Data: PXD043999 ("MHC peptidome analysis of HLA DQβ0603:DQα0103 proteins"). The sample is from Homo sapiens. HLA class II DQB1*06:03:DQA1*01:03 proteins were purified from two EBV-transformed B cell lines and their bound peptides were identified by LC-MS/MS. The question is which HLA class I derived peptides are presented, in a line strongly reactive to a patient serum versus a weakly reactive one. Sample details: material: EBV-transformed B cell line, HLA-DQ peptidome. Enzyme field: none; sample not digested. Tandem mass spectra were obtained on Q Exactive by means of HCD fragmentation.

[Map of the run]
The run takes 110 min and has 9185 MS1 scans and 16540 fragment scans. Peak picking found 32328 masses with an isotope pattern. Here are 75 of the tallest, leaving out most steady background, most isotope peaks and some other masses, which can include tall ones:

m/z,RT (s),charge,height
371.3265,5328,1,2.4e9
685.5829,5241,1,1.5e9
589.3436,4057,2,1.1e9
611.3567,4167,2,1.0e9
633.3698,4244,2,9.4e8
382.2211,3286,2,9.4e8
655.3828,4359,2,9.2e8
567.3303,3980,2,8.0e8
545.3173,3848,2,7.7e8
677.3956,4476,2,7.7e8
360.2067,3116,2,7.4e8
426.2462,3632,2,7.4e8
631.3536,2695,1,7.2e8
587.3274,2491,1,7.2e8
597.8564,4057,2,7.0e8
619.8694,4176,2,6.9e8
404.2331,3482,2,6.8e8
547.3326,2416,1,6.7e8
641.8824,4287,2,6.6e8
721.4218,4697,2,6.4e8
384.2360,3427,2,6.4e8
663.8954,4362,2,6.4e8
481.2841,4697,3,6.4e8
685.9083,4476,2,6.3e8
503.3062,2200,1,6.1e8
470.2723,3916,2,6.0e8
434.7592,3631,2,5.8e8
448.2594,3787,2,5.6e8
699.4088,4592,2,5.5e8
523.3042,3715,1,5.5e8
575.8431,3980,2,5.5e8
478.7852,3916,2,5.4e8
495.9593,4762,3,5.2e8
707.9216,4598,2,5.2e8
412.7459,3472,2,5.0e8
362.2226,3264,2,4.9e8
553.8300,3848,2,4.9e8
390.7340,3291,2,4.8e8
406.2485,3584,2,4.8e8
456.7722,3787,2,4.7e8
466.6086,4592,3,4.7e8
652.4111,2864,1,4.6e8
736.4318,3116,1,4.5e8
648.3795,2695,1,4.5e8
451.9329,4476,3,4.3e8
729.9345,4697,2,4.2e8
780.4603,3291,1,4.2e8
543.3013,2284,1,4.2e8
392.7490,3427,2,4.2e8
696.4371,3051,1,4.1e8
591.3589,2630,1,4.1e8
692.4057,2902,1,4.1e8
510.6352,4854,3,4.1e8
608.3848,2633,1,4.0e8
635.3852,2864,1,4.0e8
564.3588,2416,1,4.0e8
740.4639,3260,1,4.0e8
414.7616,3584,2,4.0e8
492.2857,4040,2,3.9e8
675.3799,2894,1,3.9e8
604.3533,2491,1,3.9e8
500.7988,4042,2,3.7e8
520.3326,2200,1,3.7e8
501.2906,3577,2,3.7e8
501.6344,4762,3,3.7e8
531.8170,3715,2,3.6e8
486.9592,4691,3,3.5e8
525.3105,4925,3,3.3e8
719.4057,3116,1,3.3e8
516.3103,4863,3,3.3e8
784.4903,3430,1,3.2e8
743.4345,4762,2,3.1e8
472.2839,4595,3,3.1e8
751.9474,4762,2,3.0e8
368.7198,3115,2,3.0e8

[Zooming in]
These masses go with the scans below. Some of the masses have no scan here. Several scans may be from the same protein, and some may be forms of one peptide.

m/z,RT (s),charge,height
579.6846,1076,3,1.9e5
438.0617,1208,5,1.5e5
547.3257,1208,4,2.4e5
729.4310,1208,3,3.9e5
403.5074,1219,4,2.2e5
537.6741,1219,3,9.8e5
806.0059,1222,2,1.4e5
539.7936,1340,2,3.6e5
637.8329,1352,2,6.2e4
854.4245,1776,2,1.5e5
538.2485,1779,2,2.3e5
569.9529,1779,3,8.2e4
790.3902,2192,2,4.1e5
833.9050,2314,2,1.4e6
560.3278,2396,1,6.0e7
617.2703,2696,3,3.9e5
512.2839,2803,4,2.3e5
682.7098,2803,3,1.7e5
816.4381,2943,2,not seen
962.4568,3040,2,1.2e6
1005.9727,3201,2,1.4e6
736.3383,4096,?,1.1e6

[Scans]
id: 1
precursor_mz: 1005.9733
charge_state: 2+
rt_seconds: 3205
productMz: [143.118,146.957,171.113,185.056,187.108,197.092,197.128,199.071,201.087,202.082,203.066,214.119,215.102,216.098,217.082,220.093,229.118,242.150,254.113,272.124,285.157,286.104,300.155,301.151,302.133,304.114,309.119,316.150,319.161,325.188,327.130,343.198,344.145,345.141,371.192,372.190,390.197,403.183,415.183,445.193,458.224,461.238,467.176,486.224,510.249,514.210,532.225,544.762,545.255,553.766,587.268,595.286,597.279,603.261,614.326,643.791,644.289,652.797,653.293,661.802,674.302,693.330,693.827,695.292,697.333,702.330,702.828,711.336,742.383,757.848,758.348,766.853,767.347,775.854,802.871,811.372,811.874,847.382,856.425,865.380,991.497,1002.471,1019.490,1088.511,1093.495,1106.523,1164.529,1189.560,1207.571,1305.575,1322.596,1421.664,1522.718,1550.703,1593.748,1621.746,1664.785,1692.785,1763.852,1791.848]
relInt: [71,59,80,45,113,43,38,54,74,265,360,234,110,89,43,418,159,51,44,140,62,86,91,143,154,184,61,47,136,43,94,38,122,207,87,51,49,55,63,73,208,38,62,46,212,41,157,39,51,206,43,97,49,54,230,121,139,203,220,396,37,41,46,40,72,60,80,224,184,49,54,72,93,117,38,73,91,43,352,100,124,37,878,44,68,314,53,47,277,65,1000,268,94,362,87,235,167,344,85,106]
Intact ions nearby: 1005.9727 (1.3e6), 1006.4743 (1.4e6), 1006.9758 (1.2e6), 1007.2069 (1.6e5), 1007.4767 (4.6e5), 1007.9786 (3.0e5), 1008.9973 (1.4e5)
Candidates, best first: {"[Acetyl]-SSQIRQNYSTDVEAAVNS": "near certain"}
From: Ferritin light chain (FTL, P02792)
Identified fragments: {"220.09": "y2", "319.16": "y3", "390.20": "y4", "461.24": "y5", "217.08": "b2", "345.14": "b3", "458.22": "b4", "614.33": "b5", "742.38": "b6", "856.43": "b7", "1019.49": "b8", "1106.52": "b9", "553.77": "b9++", "1207.57": "b10", "1322.60": "b11", "661.80": "b11++", "1421.66": "b12", "711.34": "b12++", "1550.70": "b13", "775.85": "b13++", "1621.75": "b14", "811.37": "b14++", "1692.79": "b15", "1791.85": "b16", "202.08": "y2-H2O", "203.07": "y2-NH3", "301.15": "y3-H2O", "302.13": "y3-NH3", "372.19": "y4-H2O", "199.07": "b2-H2O", "327.13": "b3-H2O", "1002.47": "b8-NH3", "1088.51": "b9-H2O", "544.76": "b9-H2O++", "545.26": "b9-NH3++", "1189.56": "b10-H2O", "595.29": "b10-H2O++", "1305.58": "b11-NH3", "652.80": "b11-H2O++", "653.29": "b11-NH3++", "702.33": "b12-H2O++", "702.83": "b12-NH3++", "766.85": "b13-H2O++", "767.35": "b13-NH3++", "991.50": "a8", "1522.72": "a13", "1593.75": "a14", "1664.79": "a15", "1763.85": "a16", "143.12": "internal-AV-CO", "171.11": "internal-AV", "187.11": "internal-DV-CO", "201.09": "internal-EA", "214.12": "internal-VN", "215.10": "internal-DV", "216.10": "internal-SQ", "229.12": "internal-VE", "242.15": "internal-QI", "254.11": "internal-EAA-H2O", "272.12": "internal-EAA", "285.16": "internal-AVN", "286.10": "internal-STD-H2O", "300.16": "internal-VEA", "304.11": "internal-STD", "316.15": "internal-TDV", "344.15": "internal-DVE", "371.19": "internal-VEAA", "403.18": "internal-STDV", "415.18": "internal-DVEA", "445.19": "internal-TDVE", "467.18": "internal-YSTD", "811.87": "b14++ M+1"}

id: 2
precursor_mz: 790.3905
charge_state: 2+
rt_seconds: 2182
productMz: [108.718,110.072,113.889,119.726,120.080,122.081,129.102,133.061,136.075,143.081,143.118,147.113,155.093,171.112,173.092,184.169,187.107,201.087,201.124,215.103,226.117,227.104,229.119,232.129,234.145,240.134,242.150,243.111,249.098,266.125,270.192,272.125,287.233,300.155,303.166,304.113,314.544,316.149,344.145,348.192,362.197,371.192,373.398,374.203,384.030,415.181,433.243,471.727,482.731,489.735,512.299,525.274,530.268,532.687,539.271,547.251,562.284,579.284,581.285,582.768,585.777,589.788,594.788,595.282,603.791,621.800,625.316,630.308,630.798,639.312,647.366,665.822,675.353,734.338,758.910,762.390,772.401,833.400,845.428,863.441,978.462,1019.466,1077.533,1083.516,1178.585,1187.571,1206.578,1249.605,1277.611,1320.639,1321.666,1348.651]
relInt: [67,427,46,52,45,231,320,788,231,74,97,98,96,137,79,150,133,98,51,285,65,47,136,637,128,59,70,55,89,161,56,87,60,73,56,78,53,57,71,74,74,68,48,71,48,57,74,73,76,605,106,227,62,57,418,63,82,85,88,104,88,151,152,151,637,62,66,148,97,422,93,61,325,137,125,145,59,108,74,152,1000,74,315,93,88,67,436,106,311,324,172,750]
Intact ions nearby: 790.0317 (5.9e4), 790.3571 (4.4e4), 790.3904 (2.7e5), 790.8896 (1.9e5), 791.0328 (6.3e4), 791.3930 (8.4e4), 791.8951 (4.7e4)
Candidates, best first: {"IRQNYSTDVEAAVN": "near certain"}
From: Ferritin light chain (FTL, P02792)
Identified fragments: {"133.06": "y1", "232.13": "y2", "303.17": "y3", "374.20": "y4", "270.19": "b2", "512.30": "b4", "675.35": "b5", "762.39": "b6", "863.44": "b7", "978.46": "b8", "489.74": "b8++", "1077.53": "b9", "539.27": "b9++", "1206.58": "b10", "603.79": "b10++", "1277.61": "b11", "639.31": "b11++", "1348.65": "b12", "215.10": "y2-NH3", "845.43": "b7-H2O", "530.27": "b9-H2O++", "594.79": "b10-H2O++", "595.28": "b10-NH3++", "630.31": "b11-H2O++", "630.80": "b11-NH3++", "665.82": "b12-H2O++", "647.37": "a5", "1178.59": "a10", "143.08": "internal-AA", "143.12": "internal-AV-CO", "171.11": "internal-AV", "173.09": "internal-EA-CO", "201.09": "internal-EA", "201.12": "internal-VE-CO", "229.12": "internal-VE", "242.15": "internal-AAV", "243.11": "internal-QN", "272.13": "internal-EAA", "300.16": "internal-VEA", "304.11": "internal-STD", "316.15": "internal-TDV", "344.15": "internal-DVE", "371.19": "internal-VEAA", "415.18": "internal-DVEA", "136.08": "Imm-Y"}

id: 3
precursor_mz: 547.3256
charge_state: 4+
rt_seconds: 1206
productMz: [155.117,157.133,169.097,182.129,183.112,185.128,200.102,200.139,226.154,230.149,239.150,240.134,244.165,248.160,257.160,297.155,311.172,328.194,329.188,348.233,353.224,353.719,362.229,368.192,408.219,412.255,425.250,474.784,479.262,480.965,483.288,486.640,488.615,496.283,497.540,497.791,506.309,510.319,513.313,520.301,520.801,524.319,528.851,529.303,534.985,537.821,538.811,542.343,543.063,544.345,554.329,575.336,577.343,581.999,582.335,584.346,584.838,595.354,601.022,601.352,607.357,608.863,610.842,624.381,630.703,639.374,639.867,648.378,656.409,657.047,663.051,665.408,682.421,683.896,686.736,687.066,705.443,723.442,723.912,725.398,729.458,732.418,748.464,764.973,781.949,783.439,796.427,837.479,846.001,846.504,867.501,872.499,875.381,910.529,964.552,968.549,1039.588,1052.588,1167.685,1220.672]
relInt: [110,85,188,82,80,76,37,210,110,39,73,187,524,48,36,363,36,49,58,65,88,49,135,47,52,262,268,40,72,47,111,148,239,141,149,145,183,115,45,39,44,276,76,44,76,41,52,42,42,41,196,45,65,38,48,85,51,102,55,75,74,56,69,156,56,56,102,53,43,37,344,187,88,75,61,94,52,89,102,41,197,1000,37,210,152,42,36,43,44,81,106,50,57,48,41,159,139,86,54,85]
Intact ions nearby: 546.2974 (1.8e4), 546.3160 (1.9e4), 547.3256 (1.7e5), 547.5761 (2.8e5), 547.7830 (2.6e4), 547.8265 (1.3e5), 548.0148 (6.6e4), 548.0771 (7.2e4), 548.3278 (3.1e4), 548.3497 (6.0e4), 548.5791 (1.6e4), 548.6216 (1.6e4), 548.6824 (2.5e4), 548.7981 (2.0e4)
Candidates, best first: {"KAPAQKVPAQKATGQKAAPAPK": "near certain"}
From: Large ribosomal subunit protein eL14 (RPL14, P50914)
Identified fragments: {"244.17": "y2", "412.26": "y4", "483.29": "y5", "554.33": "y6", "682.42": "y7", "867.50": "y9", "968.55": "y10", "1039.59": "y11", "520.30": "y11++", "1167.69": "y12", "584.35": "y12++", "648.38": "y13++", "683.90": "y14++", "732.42": "y15++", "488.62": "y15+++", "781.95": "y16++", "846.00": "y17++", "630.70": "y19+++", "663.05": "y20+++", "497.54": "y20++++", "686.74": "y21+++", "200.14": "b2", "496.28": "b5", "624.38": "b6", "723.44": "b7", "362.23": "b7++", "226.15": "y2-H2O", "575.34": "y12-H2O++", "639.37": "y13-H2O++", "639.87": "y13-NH3++", "723.91": "y15-NH3++", "837.48": "y17-NH3++", "182.13": "b2-H2O", "183.11": "b2-NH3", "479.26": "b5-NH3", "240.13": "b5-NH3++", "607.36": "b6-NH3", "705.44": "b7-H2O", "353.22": "b7-H2O++", "353.72": "b7-NH3++", "601.35": "b12-NH3++", "543.06": "p-NH3++++", "169.10": "internal-AP", "200.10": "internal-AQ", "257.16": "internal-QK", "297.16": "internal-PAQ", "311.17": "internal-AAPA", "368.19": "internal-APAQ", "425.25": "internal-PAQK", "524.32": "internal-PAQKV", "497.79": "y20++++ M+1", "520.80": "y11++ M+1", "687.07": "y21+++ M+1", "846.50": "y17++ M+1"}

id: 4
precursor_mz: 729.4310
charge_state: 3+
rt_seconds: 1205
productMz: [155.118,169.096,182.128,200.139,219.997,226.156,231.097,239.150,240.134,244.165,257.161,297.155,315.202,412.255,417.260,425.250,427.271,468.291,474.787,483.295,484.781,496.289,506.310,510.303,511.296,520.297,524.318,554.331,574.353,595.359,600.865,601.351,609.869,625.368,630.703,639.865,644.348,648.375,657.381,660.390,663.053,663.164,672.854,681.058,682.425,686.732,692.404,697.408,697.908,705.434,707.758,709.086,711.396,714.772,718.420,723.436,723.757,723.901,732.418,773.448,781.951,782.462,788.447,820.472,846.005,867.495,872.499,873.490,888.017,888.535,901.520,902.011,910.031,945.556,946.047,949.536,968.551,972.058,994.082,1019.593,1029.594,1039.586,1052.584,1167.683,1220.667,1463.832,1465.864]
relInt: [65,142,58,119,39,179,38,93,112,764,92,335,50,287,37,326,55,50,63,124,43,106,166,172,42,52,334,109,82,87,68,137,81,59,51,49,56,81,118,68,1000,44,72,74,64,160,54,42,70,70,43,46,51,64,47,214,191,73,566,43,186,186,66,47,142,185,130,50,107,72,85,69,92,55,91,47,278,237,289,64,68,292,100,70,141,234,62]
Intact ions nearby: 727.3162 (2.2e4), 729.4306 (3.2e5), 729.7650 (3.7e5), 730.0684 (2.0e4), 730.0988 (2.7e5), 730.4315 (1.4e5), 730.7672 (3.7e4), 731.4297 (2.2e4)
The same neutral mass as scan 3, at another charge and at about the same time. The peaks in common include scan 3's y12, y13++, y15++, y16++, y17++, y19+++, y20+++ and y21+++.
Candidates, best first: {"KAPAQKVPAQKATGQKAAPAPK": "near certain"}
From: Large ribosomal subunit protein eL14 (RPL14, P50914)
Identified fragments: {"244.17": "y2", "315.20": "y3", "412.26": "y4", "483.30": "y5", "554.33": "y6", "682.43": "y7", "867.50": "y9", "968.55": "y10", "484.78": "y10++", "1039.59": "y11", "520.30": "y11++", "1167.68": "y12", "648.38": "y13++", "1463.83": "y15", "732.42": "y15++", "781.95": "y16++", "846.01": "y17++", "910.03": "y18++", "945.56": "y19++", "630.70": "y19+++", "994.08": "y20++", "663.05": "y20+++", "1029.59": "y21++", "686.73": "y21+++", "200.14": "b2", "496.29": "b5", "1019.59": "b10", "510.30": "b10++", "574.35": "b11++", "609.87": "b12++", "660.39": "b13++", "888.02": "b18++", "972.06": "b20++", "226.16": "y2-H2O", "511.30": "y11-H2O++", "639.87": "y13-NH3++", "723.90": "y15-NH3++", "773.45": "y16-NH3++", "901.52": "y18-NH3++", "182.13": "b2-H2O", "240.13": "b5-NH3++", "705.43": "b7-H2O", "600.87": "b12-H2O++", "601.35": "b12-NH3++", "468.29": "a5", "723.44": "p-H2O+++", "723.76": "p-NH3+++", "169.10": "internal-AP", "257.16": "internal-QK", "297.16": "internal-PAQ", "425.25": "internal-PAQK", "524.32": "internal-PAQKV"}

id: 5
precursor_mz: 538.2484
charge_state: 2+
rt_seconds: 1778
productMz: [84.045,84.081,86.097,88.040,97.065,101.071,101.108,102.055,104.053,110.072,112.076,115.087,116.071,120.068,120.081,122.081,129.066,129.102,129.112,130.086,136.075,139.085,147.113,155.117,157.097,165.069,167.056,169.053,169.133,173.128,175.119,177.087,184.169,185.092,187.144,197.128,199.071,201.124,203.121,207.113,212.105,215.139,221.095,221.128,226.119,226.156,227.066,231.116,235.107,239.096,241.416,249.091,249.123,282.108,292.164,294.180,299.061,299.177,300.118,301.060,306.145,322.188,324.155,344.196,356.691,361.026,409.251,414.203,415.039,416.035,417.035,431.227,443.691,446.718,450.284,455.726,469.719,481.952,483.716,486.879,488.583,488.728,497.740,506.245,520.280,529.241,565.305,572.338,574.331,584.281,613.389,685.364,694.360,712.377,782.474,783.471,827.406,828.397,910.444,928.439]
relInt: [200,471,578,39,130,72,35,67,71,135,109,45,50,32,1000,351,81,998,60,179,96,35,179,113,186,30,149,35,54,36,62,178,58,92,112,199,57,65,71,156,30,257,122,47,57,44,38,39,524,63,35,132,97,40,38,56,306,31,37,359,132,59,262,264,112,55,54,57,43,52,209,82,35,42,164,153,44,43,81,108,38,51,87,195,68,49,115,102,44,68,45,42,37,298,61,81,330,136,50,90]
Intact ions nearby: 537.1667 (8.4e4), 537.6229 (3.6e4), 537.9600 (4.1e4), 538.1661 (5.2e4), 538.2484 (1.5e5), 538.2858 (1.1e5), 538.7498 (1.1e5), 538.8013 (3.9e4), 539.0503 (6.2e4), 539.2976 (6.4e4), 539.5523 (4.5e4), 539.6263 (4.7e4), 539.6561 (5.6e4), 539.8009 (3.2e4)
Candidates, best first: {"M[Oxidation]TDFDRFK": "very likely"}
From: Large ribosomal subunit protein eL14 (RPL14, P50914)
Identified fragments: {"147.11": "y1", "294.18": "y2", "450.28": "y3", "565.31": "y4", "712.38": "y5", "356.69": "y5++", "827.41": "y6", "414.20": "y6++", "928.44": "y7", "249.09": "b2", "129.10": "y1-H2O", "130.09": "y1-NH3", "694.36": "y5-H2O", "910.44": "y7-H2O", "455.73": "y7-H2O++", "185.09": "b2-CH4SO", "300.12": "b3-CH4SO", "221.10": "a2", "506.25": "p-CH4SO++", "529.24": "p-H2O++", "84.08": "Imm-K-NH3", "88.04": "Imm-D", "101.11": "Imm-K", "104.05": "Imm-M", "120.08": "Imm-F", "129.11": "Imm-R"}

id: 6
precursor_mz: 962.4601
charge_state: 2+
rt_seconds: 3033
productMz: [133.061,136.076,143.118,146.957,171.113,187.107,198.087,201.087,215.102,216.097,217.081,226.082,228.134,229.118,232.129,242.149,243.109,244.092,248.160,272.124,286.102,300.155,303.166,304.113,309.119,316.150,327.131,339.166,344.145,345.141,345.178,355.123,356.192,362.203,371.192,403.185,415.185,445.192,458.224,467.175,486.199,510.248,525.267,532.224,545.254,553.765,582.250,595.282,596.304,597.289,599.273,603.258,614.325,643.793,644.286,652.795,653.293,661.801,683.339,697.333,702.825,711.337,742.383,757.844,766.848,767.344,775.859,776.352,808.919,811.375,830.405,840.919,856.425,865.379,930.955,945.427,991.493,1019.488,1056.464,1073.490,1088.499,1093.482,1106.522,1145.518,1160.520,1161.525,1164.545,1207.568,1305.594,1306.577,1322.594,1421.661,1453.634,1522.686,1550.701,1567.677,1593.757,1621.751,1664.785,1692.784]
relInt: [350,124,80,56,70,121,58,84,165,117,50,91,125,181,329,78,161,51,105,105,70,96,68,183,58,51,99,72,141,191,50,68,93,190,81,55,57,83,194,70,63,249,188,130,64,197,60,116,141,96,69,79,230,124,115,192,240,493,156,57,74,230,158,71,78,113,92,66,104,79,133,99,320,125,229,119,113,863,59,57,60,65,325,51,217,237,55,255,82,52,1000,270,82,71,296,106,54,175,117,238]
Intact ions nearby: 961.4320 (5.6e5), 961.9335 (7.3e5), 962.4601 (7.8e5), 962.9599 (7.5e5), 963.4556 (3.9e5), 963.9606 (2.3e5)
Relative to scan 1, this peptide measures about 87.03 Da lighter. Shared peaks include scan 1's b11++, b12, b12++, b13, b13++, b14, b14++ and b15. Shifted by that mass: scan 1's y3 to 232.13 (y2 here), y4 to 303.17 (y3 here).
Candidates, best first: {"[Acetyl]-SSQIRQNYSTDVEAAVN": "near certain"}
From: Ferritin light chain (FTL, P02792)
Identified fragments: {"133.06": "y1", "232.13": "y2", "303.17": "y3", "217.08": "b2", "345.14": "b3", "458.22": "b4", "614.33": "b5", "742.38": "b6", "856.43": "b7", "1019.49": "b8", "510.25": "b8++", "1106.52": "b9", "553.77": "b9++", "1207.57": "b10", "1322.59": "b11", "661.80": "b11++", "1421.66": "b12", "711.34": "b12++", "1550.70": "b13", "775.86": "b13++", "1621.75": "b14", "811.38": "b14++", "1692.78": "b15", "215.10": "y2-NH3", "356.19": "y4-H2O", "327.13": "b3-H2O", "545.25": "b9-NH3++", "595.28": "b10-H2O++", "652.80": "b11-H2O++", "653.29": "b11-NH3++", "702.83": "b12-NH3++", "766.85": "b13-H2O++", "767.34": "b13-NH3++", "991.49": "a8", "1593.76": "a14", "1664.79": "a15", "143.12": "internal-AV-CO", "171.11": "internal-AV", "198.09": "internal-SQ-H2O", "201.09": "internal-EA", "216.10": "internal-SQ", "229.12": "internal-VE", "242.15": "internal-QI", "243.11": "internal-QN", "272.12": "internal-EAA", "286.10": "internal-STD-H2O", "300.16": "internal-VEA", "304.11": "internal-STD", "316.15": "internal-TDV", "344.15": "internal-DVE", "371.19": "internal-VEAA", "403.19": "internal-STDV", "415.19": "internal-DVEA", "445.19": "internal-TDVE", "467.18": "internal-YSTD", "136.08": "Imm-Y"}

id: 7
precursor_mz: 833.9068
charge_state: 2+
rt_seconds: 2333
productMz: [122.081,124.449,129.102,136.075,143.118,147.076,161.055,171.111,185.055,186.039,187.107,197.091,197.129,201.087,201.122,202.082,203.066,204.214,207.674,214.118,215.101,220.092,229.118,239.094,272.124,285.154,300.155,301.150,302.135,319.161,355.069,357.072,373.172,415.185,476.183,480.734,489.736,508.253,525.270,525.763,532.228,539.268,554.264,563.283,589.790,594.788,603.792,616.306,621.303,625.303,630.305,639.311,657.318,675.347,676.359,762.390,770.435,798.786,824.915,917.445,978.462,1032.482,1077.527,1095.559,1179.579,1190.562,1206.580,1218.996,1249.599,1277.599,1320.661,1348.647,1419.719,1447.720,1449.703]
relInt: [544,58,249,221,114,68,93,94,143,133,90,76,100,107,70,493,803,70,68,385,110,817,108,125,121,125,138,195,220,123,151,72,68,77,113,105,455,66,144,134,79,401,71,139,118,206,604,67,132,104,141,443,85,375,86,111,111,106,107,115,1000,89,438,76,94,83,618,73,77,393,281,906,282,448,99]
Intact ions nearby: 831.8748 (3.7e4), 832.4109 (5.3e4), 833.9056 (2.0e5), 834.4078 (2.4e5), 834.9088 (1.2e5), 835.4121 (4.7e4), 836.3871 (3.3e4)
Against scan 2, this peptide measures about 87.03 Da heavier. The peaks in common include scan 2's b8++, b9, b9++, b10, b10++, b11, b11++ and b12. Moved by the same mass: scan 2's y1 to 220.09 (y2 here), y2 to 319.16 (y3 here).
Candidates, best first: {"IRQNYSTDVEAAVNS": "near certain"}
From: Ferritin light chain (FTL, P02792)
Identified fragments: {"220.09": "y2", "319.16": "y3", "675.35": "b5", "762.39": "b6", "978.46": "b8", "489.74": "b8++", "1077.53": "b9", "539.27": "b9++", "1206.58": "b10", "603.79": "b10++", "1277.60": "b11", "639.31": "b11++", "1348.65": "b12", "1447.72": "b13", "202.08": "y2-H2O", "203.07": "y2-NH3", "301.15": "y3-H2O", "302.14": "y3-NH3", "373.17": "y4-NH3", "480.73": "b8-H2O++", "594.79": "b10-H2O++", "630.31": "b11-H2O++", "1320.66": "a12", "1419.72": "a13", "143.12": "internal-AV-CO", "171.11": "internal-AV", "187.11": "internal-DV-CO", "201.09": "internal-EA", "201.12": "internal-VE-CO", "214.12": "internal-VN", "215.10": "internal-DV", "229.12": "internal-VE", "272.12": "internal-EAA", "285.15": "internal-AVN", "300.16": "internal-VEA", "415.19": "internal-DVEA", "136.08": "Imm-Y"}

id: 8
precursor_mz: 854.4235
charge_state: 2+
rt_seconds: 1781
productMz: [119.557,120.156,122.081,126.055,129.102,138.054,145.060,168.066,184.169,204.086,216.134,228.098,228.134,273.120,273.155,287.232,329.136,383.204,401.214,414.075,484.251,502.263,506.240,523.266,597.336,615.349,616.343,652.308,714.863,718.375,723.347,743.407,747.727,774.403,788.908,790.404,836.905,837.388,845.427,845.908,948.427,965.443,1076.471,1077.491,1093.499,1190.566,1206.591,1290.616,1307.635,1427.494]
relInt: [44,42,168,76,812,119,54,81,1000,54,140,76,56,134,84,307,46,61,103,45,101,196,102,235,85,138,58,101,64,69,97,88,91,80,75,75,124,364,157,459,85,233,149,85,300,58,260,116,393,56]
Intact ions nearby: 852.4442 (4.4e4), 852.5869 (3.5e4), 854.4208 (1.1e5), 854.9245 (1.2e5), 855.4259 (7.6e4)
Candidates, best first: {"GAGSKTLQQNAESRFN": "near certain"}
From: BAG family molecular chaperone regulator 2 (BAG2, O95816)
Identified fragments: {"523.27": "y4", "652.31": "y5", "723.35": "y6", "837.39": "y7", "965.44": "y8", "1093.50": "y9", "1206.59": "y10", "1307.64": "y11", "718.38": "y12++", "790.40": "y14++", "273.12": "b4", "401.21": "b5", "502.26": "b6", "615.35": "b7", "743.41": "b8", "714.86": "b14++", "506.24": "y4-NH3", "948.43": "y8-NH3", "1076.47": "y9-NH3", "1290.62": "y11-NH3", "383.20": "b5-H2O", "484.25": "b6-H2O", "597.34": "b7-H2O", "845.43": "p-H2O++", "845.91": "p-NH3++", "145.06": "internal-GS", "216.13": "internal-SK", "273.16": "internal-GSK"}

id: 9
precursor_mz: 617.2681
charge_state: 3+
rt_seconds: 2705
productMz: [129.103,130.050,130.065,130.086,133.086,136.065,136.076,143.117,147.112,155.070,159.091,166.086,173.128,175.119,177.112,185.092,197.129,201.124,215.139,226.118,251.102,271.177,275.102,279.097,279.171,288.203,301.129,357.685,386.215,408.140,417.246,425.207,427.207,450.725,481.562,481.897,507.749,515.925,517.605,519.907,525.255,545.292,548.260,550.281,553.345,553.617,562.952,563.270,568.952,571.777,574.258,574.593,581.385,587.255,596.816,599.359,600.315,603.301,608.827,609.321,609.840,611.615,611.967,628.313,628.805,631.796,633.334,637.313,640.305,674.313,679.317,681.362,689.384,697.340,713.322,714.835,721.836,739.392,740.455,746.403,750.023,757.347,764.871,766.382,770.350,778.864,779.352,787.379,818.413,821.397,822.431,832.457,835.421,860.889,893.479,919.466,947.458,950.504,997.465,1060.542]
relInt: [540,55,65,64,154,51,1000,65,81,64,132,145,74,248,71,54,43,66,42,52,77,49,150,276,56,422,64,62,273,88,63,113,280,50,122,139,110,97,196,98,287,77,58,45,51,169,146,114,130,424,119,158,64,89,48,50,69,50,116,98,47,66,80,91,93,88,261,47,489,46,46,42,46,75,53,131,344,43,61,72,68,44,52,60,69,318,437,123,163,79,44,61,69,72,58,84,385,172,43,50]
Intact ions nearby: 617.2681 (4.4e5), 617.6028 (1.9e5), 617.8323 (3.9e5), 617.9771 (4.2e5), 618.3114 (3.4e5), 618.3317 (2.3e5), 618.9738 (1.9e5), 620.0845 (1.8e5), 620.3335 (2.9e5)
Candidates, best first: {"[Acetyl]-SYDYHQNWGRDGGPR": "very likely"}
From: ATP-dependent DNA/RNA helicase DHX36 (DHX36, Q9H2U1)
Identified fragments: {"175.12": "y1", "386.22": "y4", "357.69": "y7++", "450.73": "y8++", "507.75": "y9++", "571.78": "y10++", "640.31": "y11++", "721.84": "y12++", "481.56": "y12+++", "779.35": "y13++", "860.89": "y14++", "574.26": "y14+++", "130.05": "b1", "408.14": "b3", "697.34": "y7-NH3", "997.47": "y9-NH3", "631.80": "y11-NH3++", "713.32": "y12-NH3++", "770.35": "y13-H2O++", "275.10": "b2-H2O", "136.08": "Imm-Y", "159.09": "Imm-W", "481.90": "y12+++ M+1", "574.59": "y14+++ M+1"}

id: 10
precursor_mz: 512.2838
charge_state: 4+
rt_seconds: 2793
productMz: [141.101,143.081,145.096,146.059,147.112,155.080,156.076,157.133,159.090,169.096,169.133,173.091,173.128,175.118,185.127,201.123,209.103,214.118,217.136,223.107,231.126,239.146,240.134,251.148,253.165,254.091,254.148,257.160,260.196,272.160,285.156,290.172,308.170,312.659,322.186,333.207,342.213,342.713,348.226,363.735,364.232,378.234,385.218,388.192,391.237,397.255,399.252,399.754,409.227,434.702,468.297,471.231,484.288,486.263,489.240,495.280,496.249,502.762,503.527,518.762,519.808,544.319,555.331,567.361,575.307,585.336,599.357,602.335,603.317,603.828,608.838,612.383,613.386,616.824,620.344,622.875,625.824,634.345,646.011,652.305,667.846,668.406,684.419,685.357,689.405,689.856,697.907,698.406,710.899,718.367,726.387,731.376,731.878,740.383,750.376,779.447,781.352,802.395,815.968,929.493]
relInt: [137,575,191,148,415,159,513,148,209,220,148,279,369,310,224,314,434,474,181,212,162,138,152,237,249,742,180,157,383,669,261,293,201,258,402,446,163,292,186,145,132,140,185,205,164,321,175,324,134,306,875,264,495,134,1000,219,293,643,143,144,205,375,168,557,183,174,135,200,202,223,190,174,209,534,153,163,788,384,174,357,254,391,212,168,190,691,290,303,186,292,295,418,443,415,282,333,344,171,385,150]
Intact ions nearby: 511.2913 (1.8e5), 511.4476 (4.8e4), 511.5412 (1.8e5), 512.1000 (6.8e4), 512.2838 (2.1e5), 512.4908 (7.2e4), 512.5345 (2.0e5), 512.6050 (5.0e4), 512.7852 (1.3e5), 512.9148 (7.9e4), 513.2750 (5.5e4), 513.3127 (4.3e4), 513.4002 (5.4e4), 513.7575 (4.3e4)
Candidates, best first: {"GRSSTYEVRLTQTVAHLK": "near certain"}
From: Ubiquitin-like protein ISG15 (ISG15, P05161)
Identified fragments: {"147.11": "y1", "260.20": "y2", "397.26": "y3", "468.30": "y4", "567.36": "y5", "668.41": "y6", "697.91": "y12++", "779.45": "y13++", "388.19": "b4", "489.24": "b5", "652.31": "b6", "781.35": "b7", "518.76": "b9++", "575.31": "b10++", "625.82": "b11++", "689.86": "b12++", "740.38": "b13++", "689.41": "y12-NH3++", "471.23": "b5-H2O", "616.82": "b11-H2O++", "731.38": "b13-H2O++", "254.15": "internal-TVA-H2O", "272.16": "internal-TVA", "308.17": "internal-VAH", "322.19": "internal-AHL", "385.22": "internal-EVR", "698.41": "y12++ M+1", "731.88": "b13-H2O++ M+1"}

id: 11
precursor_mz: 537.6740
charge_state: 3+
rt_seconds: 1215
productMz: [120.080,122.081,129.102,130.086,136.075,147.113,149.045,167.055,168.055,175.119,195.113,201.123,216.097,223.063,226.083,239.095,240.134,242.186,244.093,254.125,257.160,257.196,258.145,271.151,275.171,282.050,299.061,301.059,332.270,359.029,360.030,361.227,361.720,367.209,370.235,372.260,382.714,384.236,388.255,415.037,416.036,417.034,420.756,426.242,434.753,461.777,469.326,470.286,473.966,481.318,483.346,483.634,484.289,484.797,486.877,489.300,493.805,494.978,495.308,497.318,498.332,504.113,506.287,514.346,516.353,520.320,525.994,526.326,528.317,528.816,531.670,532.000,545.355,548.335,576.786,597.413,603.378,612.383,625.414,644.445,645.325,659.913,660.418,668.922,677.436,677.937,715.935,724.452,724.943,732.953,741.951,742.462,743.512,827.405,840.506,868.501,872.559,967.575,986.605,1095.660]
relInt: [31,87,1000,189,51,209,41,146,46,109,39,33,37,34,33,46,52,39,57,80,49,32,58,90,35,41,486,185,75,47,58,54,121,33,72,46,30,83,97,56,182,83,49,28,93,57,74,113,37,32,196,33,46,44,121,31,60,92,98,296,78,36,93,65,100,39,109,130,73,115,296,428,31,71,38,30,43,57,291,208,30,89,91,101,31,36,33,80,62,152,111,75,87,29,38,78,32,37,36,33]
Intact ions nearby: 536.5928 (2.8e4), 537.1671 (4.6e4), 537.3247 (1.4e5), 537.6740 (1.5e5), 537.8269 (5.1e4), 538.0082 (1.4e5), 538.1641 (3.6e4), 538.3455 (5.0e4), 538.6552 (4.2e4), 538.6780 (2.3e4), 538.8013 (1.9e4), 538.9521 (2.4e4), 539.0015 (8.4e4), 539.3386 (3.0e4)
Candidates, best first: {"NRIIKNEVKKLQK": "near certain"}
From: Large ribosomal subunit protein eL14 (RPL14, P50914)
Identified fragments: {"147.11": "y1", "275.17": "y2", "388.26": "y3", "516.35": "y4", "644.45": "y5", "743.51": "y6", "372.26": "y6++", "872.56": "y7", "986.61": "y8", "493.81": "y8++", "271.15": "b2", "384.24": "b3", "497.32": "b4", "625.41": "b5", "370.24": "b6++", "868.50": "b7", "434.75": "b7++", "967.58": "b8", "484.29": "b8++", "1095.66": "b9", "548.34": "b9++", "612.38": "b10++", "668.92": "b11++", "732.95": "b12++", "129.10": "y1-H2O", "130.09": "y1-NH3", "257.16": "y2-H2O", "258.15": "y2-NH3", "484.80": "y8-H2O++", "254.13": "b2-NH3", "367.21": "b3-NH3", "361.23": "b6-H2O++", "361.72": "b6-NH3++", "426.24": "b7-NH3++", "603.38": "b10-H2O++", "659.91": "b11-H2O++", "660.42": "b11-NH3++", "469.33": "a4", "840.51": "a7", "531.67": "p-H2O+++", "532.00": "p-NH3+++", "216.10": "internal-NE-CO", "226.08": "internal-NE-H2O", "242.19": "internal-IK", "244.09": "internal-NE", "257.20": "internal-KK"}

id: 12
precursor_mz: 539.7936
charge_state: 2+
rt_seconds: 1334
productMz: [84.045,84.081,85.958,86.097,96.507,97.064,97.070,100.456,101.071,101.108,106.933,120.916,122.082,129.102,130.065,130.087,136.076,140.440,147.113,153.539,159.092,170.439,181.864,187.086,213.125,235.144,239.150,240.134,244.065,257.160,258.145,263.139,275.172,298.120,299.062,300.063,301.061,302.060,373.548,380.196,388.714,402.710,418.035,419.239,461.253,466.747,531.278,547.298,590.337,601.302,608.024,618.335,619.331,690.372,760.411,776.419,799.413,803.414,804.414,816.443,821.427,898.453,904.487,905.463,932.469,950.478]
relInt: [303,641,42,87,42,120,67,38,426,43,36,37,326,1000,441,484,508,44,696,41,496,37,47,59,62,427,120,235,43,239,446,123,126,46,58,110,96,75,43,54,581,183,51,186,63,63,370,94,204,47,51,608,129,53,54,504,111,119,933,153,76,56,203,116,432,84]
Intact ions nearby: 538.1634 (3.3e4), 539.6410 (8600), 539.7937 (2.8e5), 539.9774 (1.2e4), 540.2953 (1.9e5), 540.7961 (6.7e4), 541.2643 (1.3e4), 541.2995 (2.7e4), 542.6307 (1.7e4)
Candidates, best first: {"YVRQAWQK": "very likely"}
From: Large ribosomal subunit protein eL14 (RPL14, P50914)
Identified fragments: {"147.11": "y1", "275.17": "y2", "461.25": "y3", "816.44": "y6", "263.14": "b2", "419.24": "b3", "547.30": "b4", "618.34": "b5", "804.41": "b6", "402.71": "b6++", "932.47": "b7", "129.10": "y1-H2O", "130.09": "y1-NH3", "257.16": "y2-H2O", "258.15": "y2-NH3", "799.41": "y6-NH3", "235.14": "a2", "590.34": "a5", "776.42": "a6", "531.28": "p-NH3++", "84.05": "Imm-Q-NH3", "84.08": "Imm-K-NH3", "101.07": "Imm-Q", "101.11": "Imm-K", "136.08": "Imm-Y", "159.09": "Imm-W"}

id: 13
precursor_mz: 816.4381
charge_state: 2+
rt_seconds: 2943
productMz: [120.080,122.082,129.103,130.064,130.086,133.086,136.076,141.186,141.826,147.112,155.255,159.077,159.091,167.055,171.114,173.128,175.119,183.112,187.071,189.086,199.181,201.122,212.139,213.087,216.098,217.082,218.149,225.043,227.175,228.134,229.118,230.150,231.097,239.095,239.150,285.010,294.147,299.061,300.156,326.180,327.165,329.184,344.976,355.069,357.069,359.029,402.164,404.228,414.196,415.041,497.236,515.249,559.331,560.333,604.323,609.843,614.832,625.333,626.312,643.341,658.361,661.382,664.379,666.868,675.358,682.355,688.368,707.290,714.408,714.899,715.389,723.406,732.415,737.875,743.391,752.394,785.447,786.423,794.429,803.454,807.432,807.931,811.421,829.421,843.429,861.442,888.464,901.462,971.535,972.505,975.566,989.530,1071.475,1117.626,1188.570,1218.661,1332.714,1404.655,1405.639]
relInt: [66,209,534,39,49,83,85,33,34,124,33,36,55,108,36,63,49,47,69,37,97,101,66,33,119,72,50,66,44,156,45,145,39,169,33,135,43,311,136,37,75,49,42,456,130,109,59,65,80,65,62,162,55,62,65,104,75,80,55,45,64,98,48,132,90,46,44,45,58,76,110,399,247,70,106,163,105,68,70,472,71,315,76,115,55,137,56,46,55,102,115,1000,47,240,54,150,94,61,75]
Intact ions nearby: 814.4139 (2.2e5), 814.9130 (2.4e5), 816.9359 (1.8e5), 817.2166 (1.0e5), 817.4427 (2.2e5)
Candidates, best first: {"ADINTKWAATRWAK": "near certain"}
From: Large ribosomal subunit protein eL14 (RPL14, P50914)
Identified fragments: {"147.11": "y1", "218.15": "y2", "404.23": "y3", "560.33": "y4", "661.38": "y5", "732.42": "y6", "803.45": "y7", "989.53": "y8", "1117.63": "y9", "1218.66": "y10", "609.84": "y10++", "1332.71": "y11", "666.87": "y11++", "723.41": "y12++", "187.07": "b2", "300.16": "b3", "414.20": "b4", "515.25": "b5", "643.34": "b6", "829.42": "b7", "614.83": "b11++", "743.39": "b13++", "129.10": "y1-H2O", "130.09": "y1-NH3", "201.12": "y2-NH3", "714.41": "y6-H2O", "715.39": "y6-NH3", "785.45": "y7-H2O", "786.42": "y7-NH3", "971.54": "y8-H2O", "972.51": "y8-NH3", "658.36": "y11-NH3++", "714.90": "y12-NH3++", "497.24": "b5-H2O", "625.33": "b6-H2O", "626.31": "b6-NH3", "811.42": "b7-H2O", "159.08": "a2", "807.43": "p-H2O++", "807.93": "p-NH3++", "212.14": "internal-TK-H2O", "216.10": "internal-NT", "228.13": "internal-IN", "229.12": "internal-DI", "230.15": "internal-TK", "329.18": "internal-INT", "159.09": "Imm-W"}

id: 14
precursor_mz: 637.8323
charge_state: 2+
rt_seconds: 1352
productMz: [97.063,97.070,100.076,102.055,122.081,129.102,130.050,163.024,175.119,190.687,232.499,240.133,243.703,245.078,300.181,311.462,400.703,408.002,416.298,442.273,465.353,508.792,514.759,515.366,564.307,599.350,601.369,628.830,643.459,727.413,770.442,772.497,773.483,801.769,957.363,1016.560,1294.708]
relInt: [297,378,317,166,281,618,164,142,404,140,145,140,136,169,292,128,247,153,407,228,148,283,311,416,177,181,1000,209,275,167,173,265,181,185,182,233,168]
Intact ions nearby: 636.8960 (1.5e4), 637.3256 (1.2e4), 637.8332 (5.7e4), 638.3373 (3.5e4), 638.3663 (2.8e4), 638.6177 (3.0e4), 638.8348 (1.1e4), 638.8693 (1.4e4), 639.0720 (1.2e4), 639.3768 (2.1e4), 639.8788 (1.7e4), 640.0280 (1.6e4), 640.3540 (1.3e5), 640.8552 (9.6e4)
Candidates, best first: {"[Acetyl]-SEDEEKVKLR": "very likely"}
From: Syntaxin-17 (STX17, P56962)
Identified fragments: {"175.12": "y1", "416.30": "y3", "515.37": "y4", "643.46": "y5", "772.50": "y6", "1016.56": "y8", "508.79": "y8++", "130.05": "b1", "442.27": "y7-H2O++", "564.31": "y9-H2O++", "102.06": "a1", "628.83": "p-H2O++"}

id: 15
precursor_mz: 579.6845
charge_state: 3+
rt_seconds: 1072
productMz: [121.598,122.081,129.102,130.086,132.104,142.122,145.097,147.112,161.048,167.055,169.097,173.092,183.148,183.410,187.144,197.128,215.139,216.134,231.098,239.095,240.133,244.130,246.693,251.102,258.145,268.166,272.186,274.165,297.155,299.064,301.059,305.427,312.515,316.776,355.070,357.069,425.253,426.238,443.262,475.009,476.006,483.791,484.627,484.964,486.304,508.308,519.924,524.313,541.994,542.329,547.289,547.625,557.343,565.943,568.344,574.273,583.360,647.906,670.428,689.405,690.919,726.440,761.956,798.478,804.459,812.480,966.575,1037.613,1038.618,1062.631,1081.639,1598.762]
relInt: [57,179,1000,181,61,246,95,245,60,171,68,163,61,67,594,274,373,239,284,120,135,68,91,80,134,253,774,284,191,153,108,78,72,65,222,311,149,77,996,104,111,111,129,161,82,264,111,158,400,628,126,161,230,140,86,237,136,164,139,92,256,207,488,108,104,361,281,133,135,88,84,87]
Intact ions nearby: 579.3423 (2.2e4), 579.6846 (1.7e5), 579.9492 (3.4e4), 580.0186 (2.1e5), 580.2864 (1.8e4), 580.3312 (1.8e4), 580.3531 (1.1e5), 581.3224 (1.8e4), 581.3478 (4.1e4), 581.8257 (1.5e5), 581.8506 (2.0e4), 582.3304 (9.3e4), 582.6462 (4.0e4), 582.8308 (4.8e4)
Candidates, best first: {"ITAASKKAPAQKVPAQK": "near certain"}
From: Large ribosomal subunit protein eL14 (RPL14, P50914)
Identified fragments: {"147.11": "y1", "443.26": "y4", "542.33": "y5", "670.43": "y6", "798.48": "y7", "966.58": "y9", "483.79": "y9++", "1037.61": "y10", "583.36": "y11++", "690.92": "y13++", "726.44": "y14++", "484.63": "y14+++", "761.96": "y15++", "508.31": "y15+++", "812.48": "y16++", "541.99": "y16+++", "215.14": "b2", "647.91": "b13++", "129.10": "y1-H2O", "130.09": "y1-NH3", "258.15": "y2-NH3", "425.25": "y4-H2O", "197.13": "b2-H2O", "268.17": "b3-H2O", "426.24": "b5-H2O", "187.14": "a2", "145.10": "internal-TA-CO", "169.10": "internal-AP", "173.09": "internal-TA", "216.13": "internal-SK", "240.13": "internal-APA", "244.13": "internal-TAA", "297.16": "internal-PAQ", "484.96": "y14+++ M+1", "1038.62": "y10 M+1"}

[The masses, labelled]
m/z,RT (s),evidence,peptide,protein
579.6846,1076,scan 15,ITAASKKAPAQKVPAQK,RPL14
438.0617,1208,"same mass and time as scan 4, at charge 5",KAPAQKVPAQKATGQKAAPAPK,RPL14
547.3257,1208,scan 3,KAPAQKVPAQKATGQKAAPAPK,RPL14
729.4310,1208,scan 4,KAPAQKVPAQKATGQKAAPAPK,RPL14
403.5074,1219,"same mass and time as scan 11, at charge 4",NRIIKNEVKKLQK,RPL14
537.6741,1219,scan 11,NRIIKNEVKKLQK,RPL14
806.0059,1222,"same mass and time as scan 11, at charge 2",NRIIKNEVKKLQK,RPL14
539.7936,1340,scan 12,YVRQAWQK,RPL14
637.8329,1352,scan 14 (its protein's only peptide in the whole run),[Acetyl]-SEDEEKVKLR,STX17 (rests on one peptide)
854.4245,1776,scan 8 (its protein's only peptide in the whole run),GAGSKTLQQNAESRFN,BAG2 (rests on one peptide)
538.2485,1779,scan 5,M[Oxidation]TDFDRFK,RPL14
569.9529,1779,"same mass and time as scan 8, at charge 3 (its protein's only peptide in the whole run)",GAGSKTLQQNAESRFN,BAG2 (rests on one peptide)
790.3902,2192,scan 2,IRQNYSTDVEAAVN,FTL
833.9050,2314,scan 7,IRQNYSTDVEAAVNS,FTL
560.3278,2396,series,"likely a PEG-type polymer or detergent, one of a series 44.026 Da apart in neutral mass",-
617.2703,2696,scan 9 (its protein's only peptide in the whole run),[Acetyl]-SYDYHQNWGRDGGPR,DHX36 (rests on one peptide)
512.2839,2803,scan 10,GRSSTYEVRLTQTVAHLK,ISG15
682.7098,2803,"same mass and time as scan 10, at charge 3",GRSSTYEVRLTQTVAHLK,ISG15
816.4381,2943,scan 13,ADINTKWAATRWAK,RPL14
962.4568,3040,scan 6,[Acetyl]-SSQIRQNYSTDVEAAVN,FTL
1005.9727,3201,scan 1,[Acetyl]-SSQIRQNYSTDVEAAVNS,FTL
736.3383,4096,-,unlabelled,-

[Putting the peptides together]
- Scans 1, 2, 6 and 7: 4 peptides of Ferritin light chain (FTL, P02792). These scans cover residues 2-19 of its 175 residues.
- Scans 3, 4, 5, 11, 12, 13 and 15: 6 peptides of Large ribosomal subunit protein eL14 (RPL14, P50914). These scans cover residues 72-93, 104-111, 120-132 and 166-193 of its 215 residues.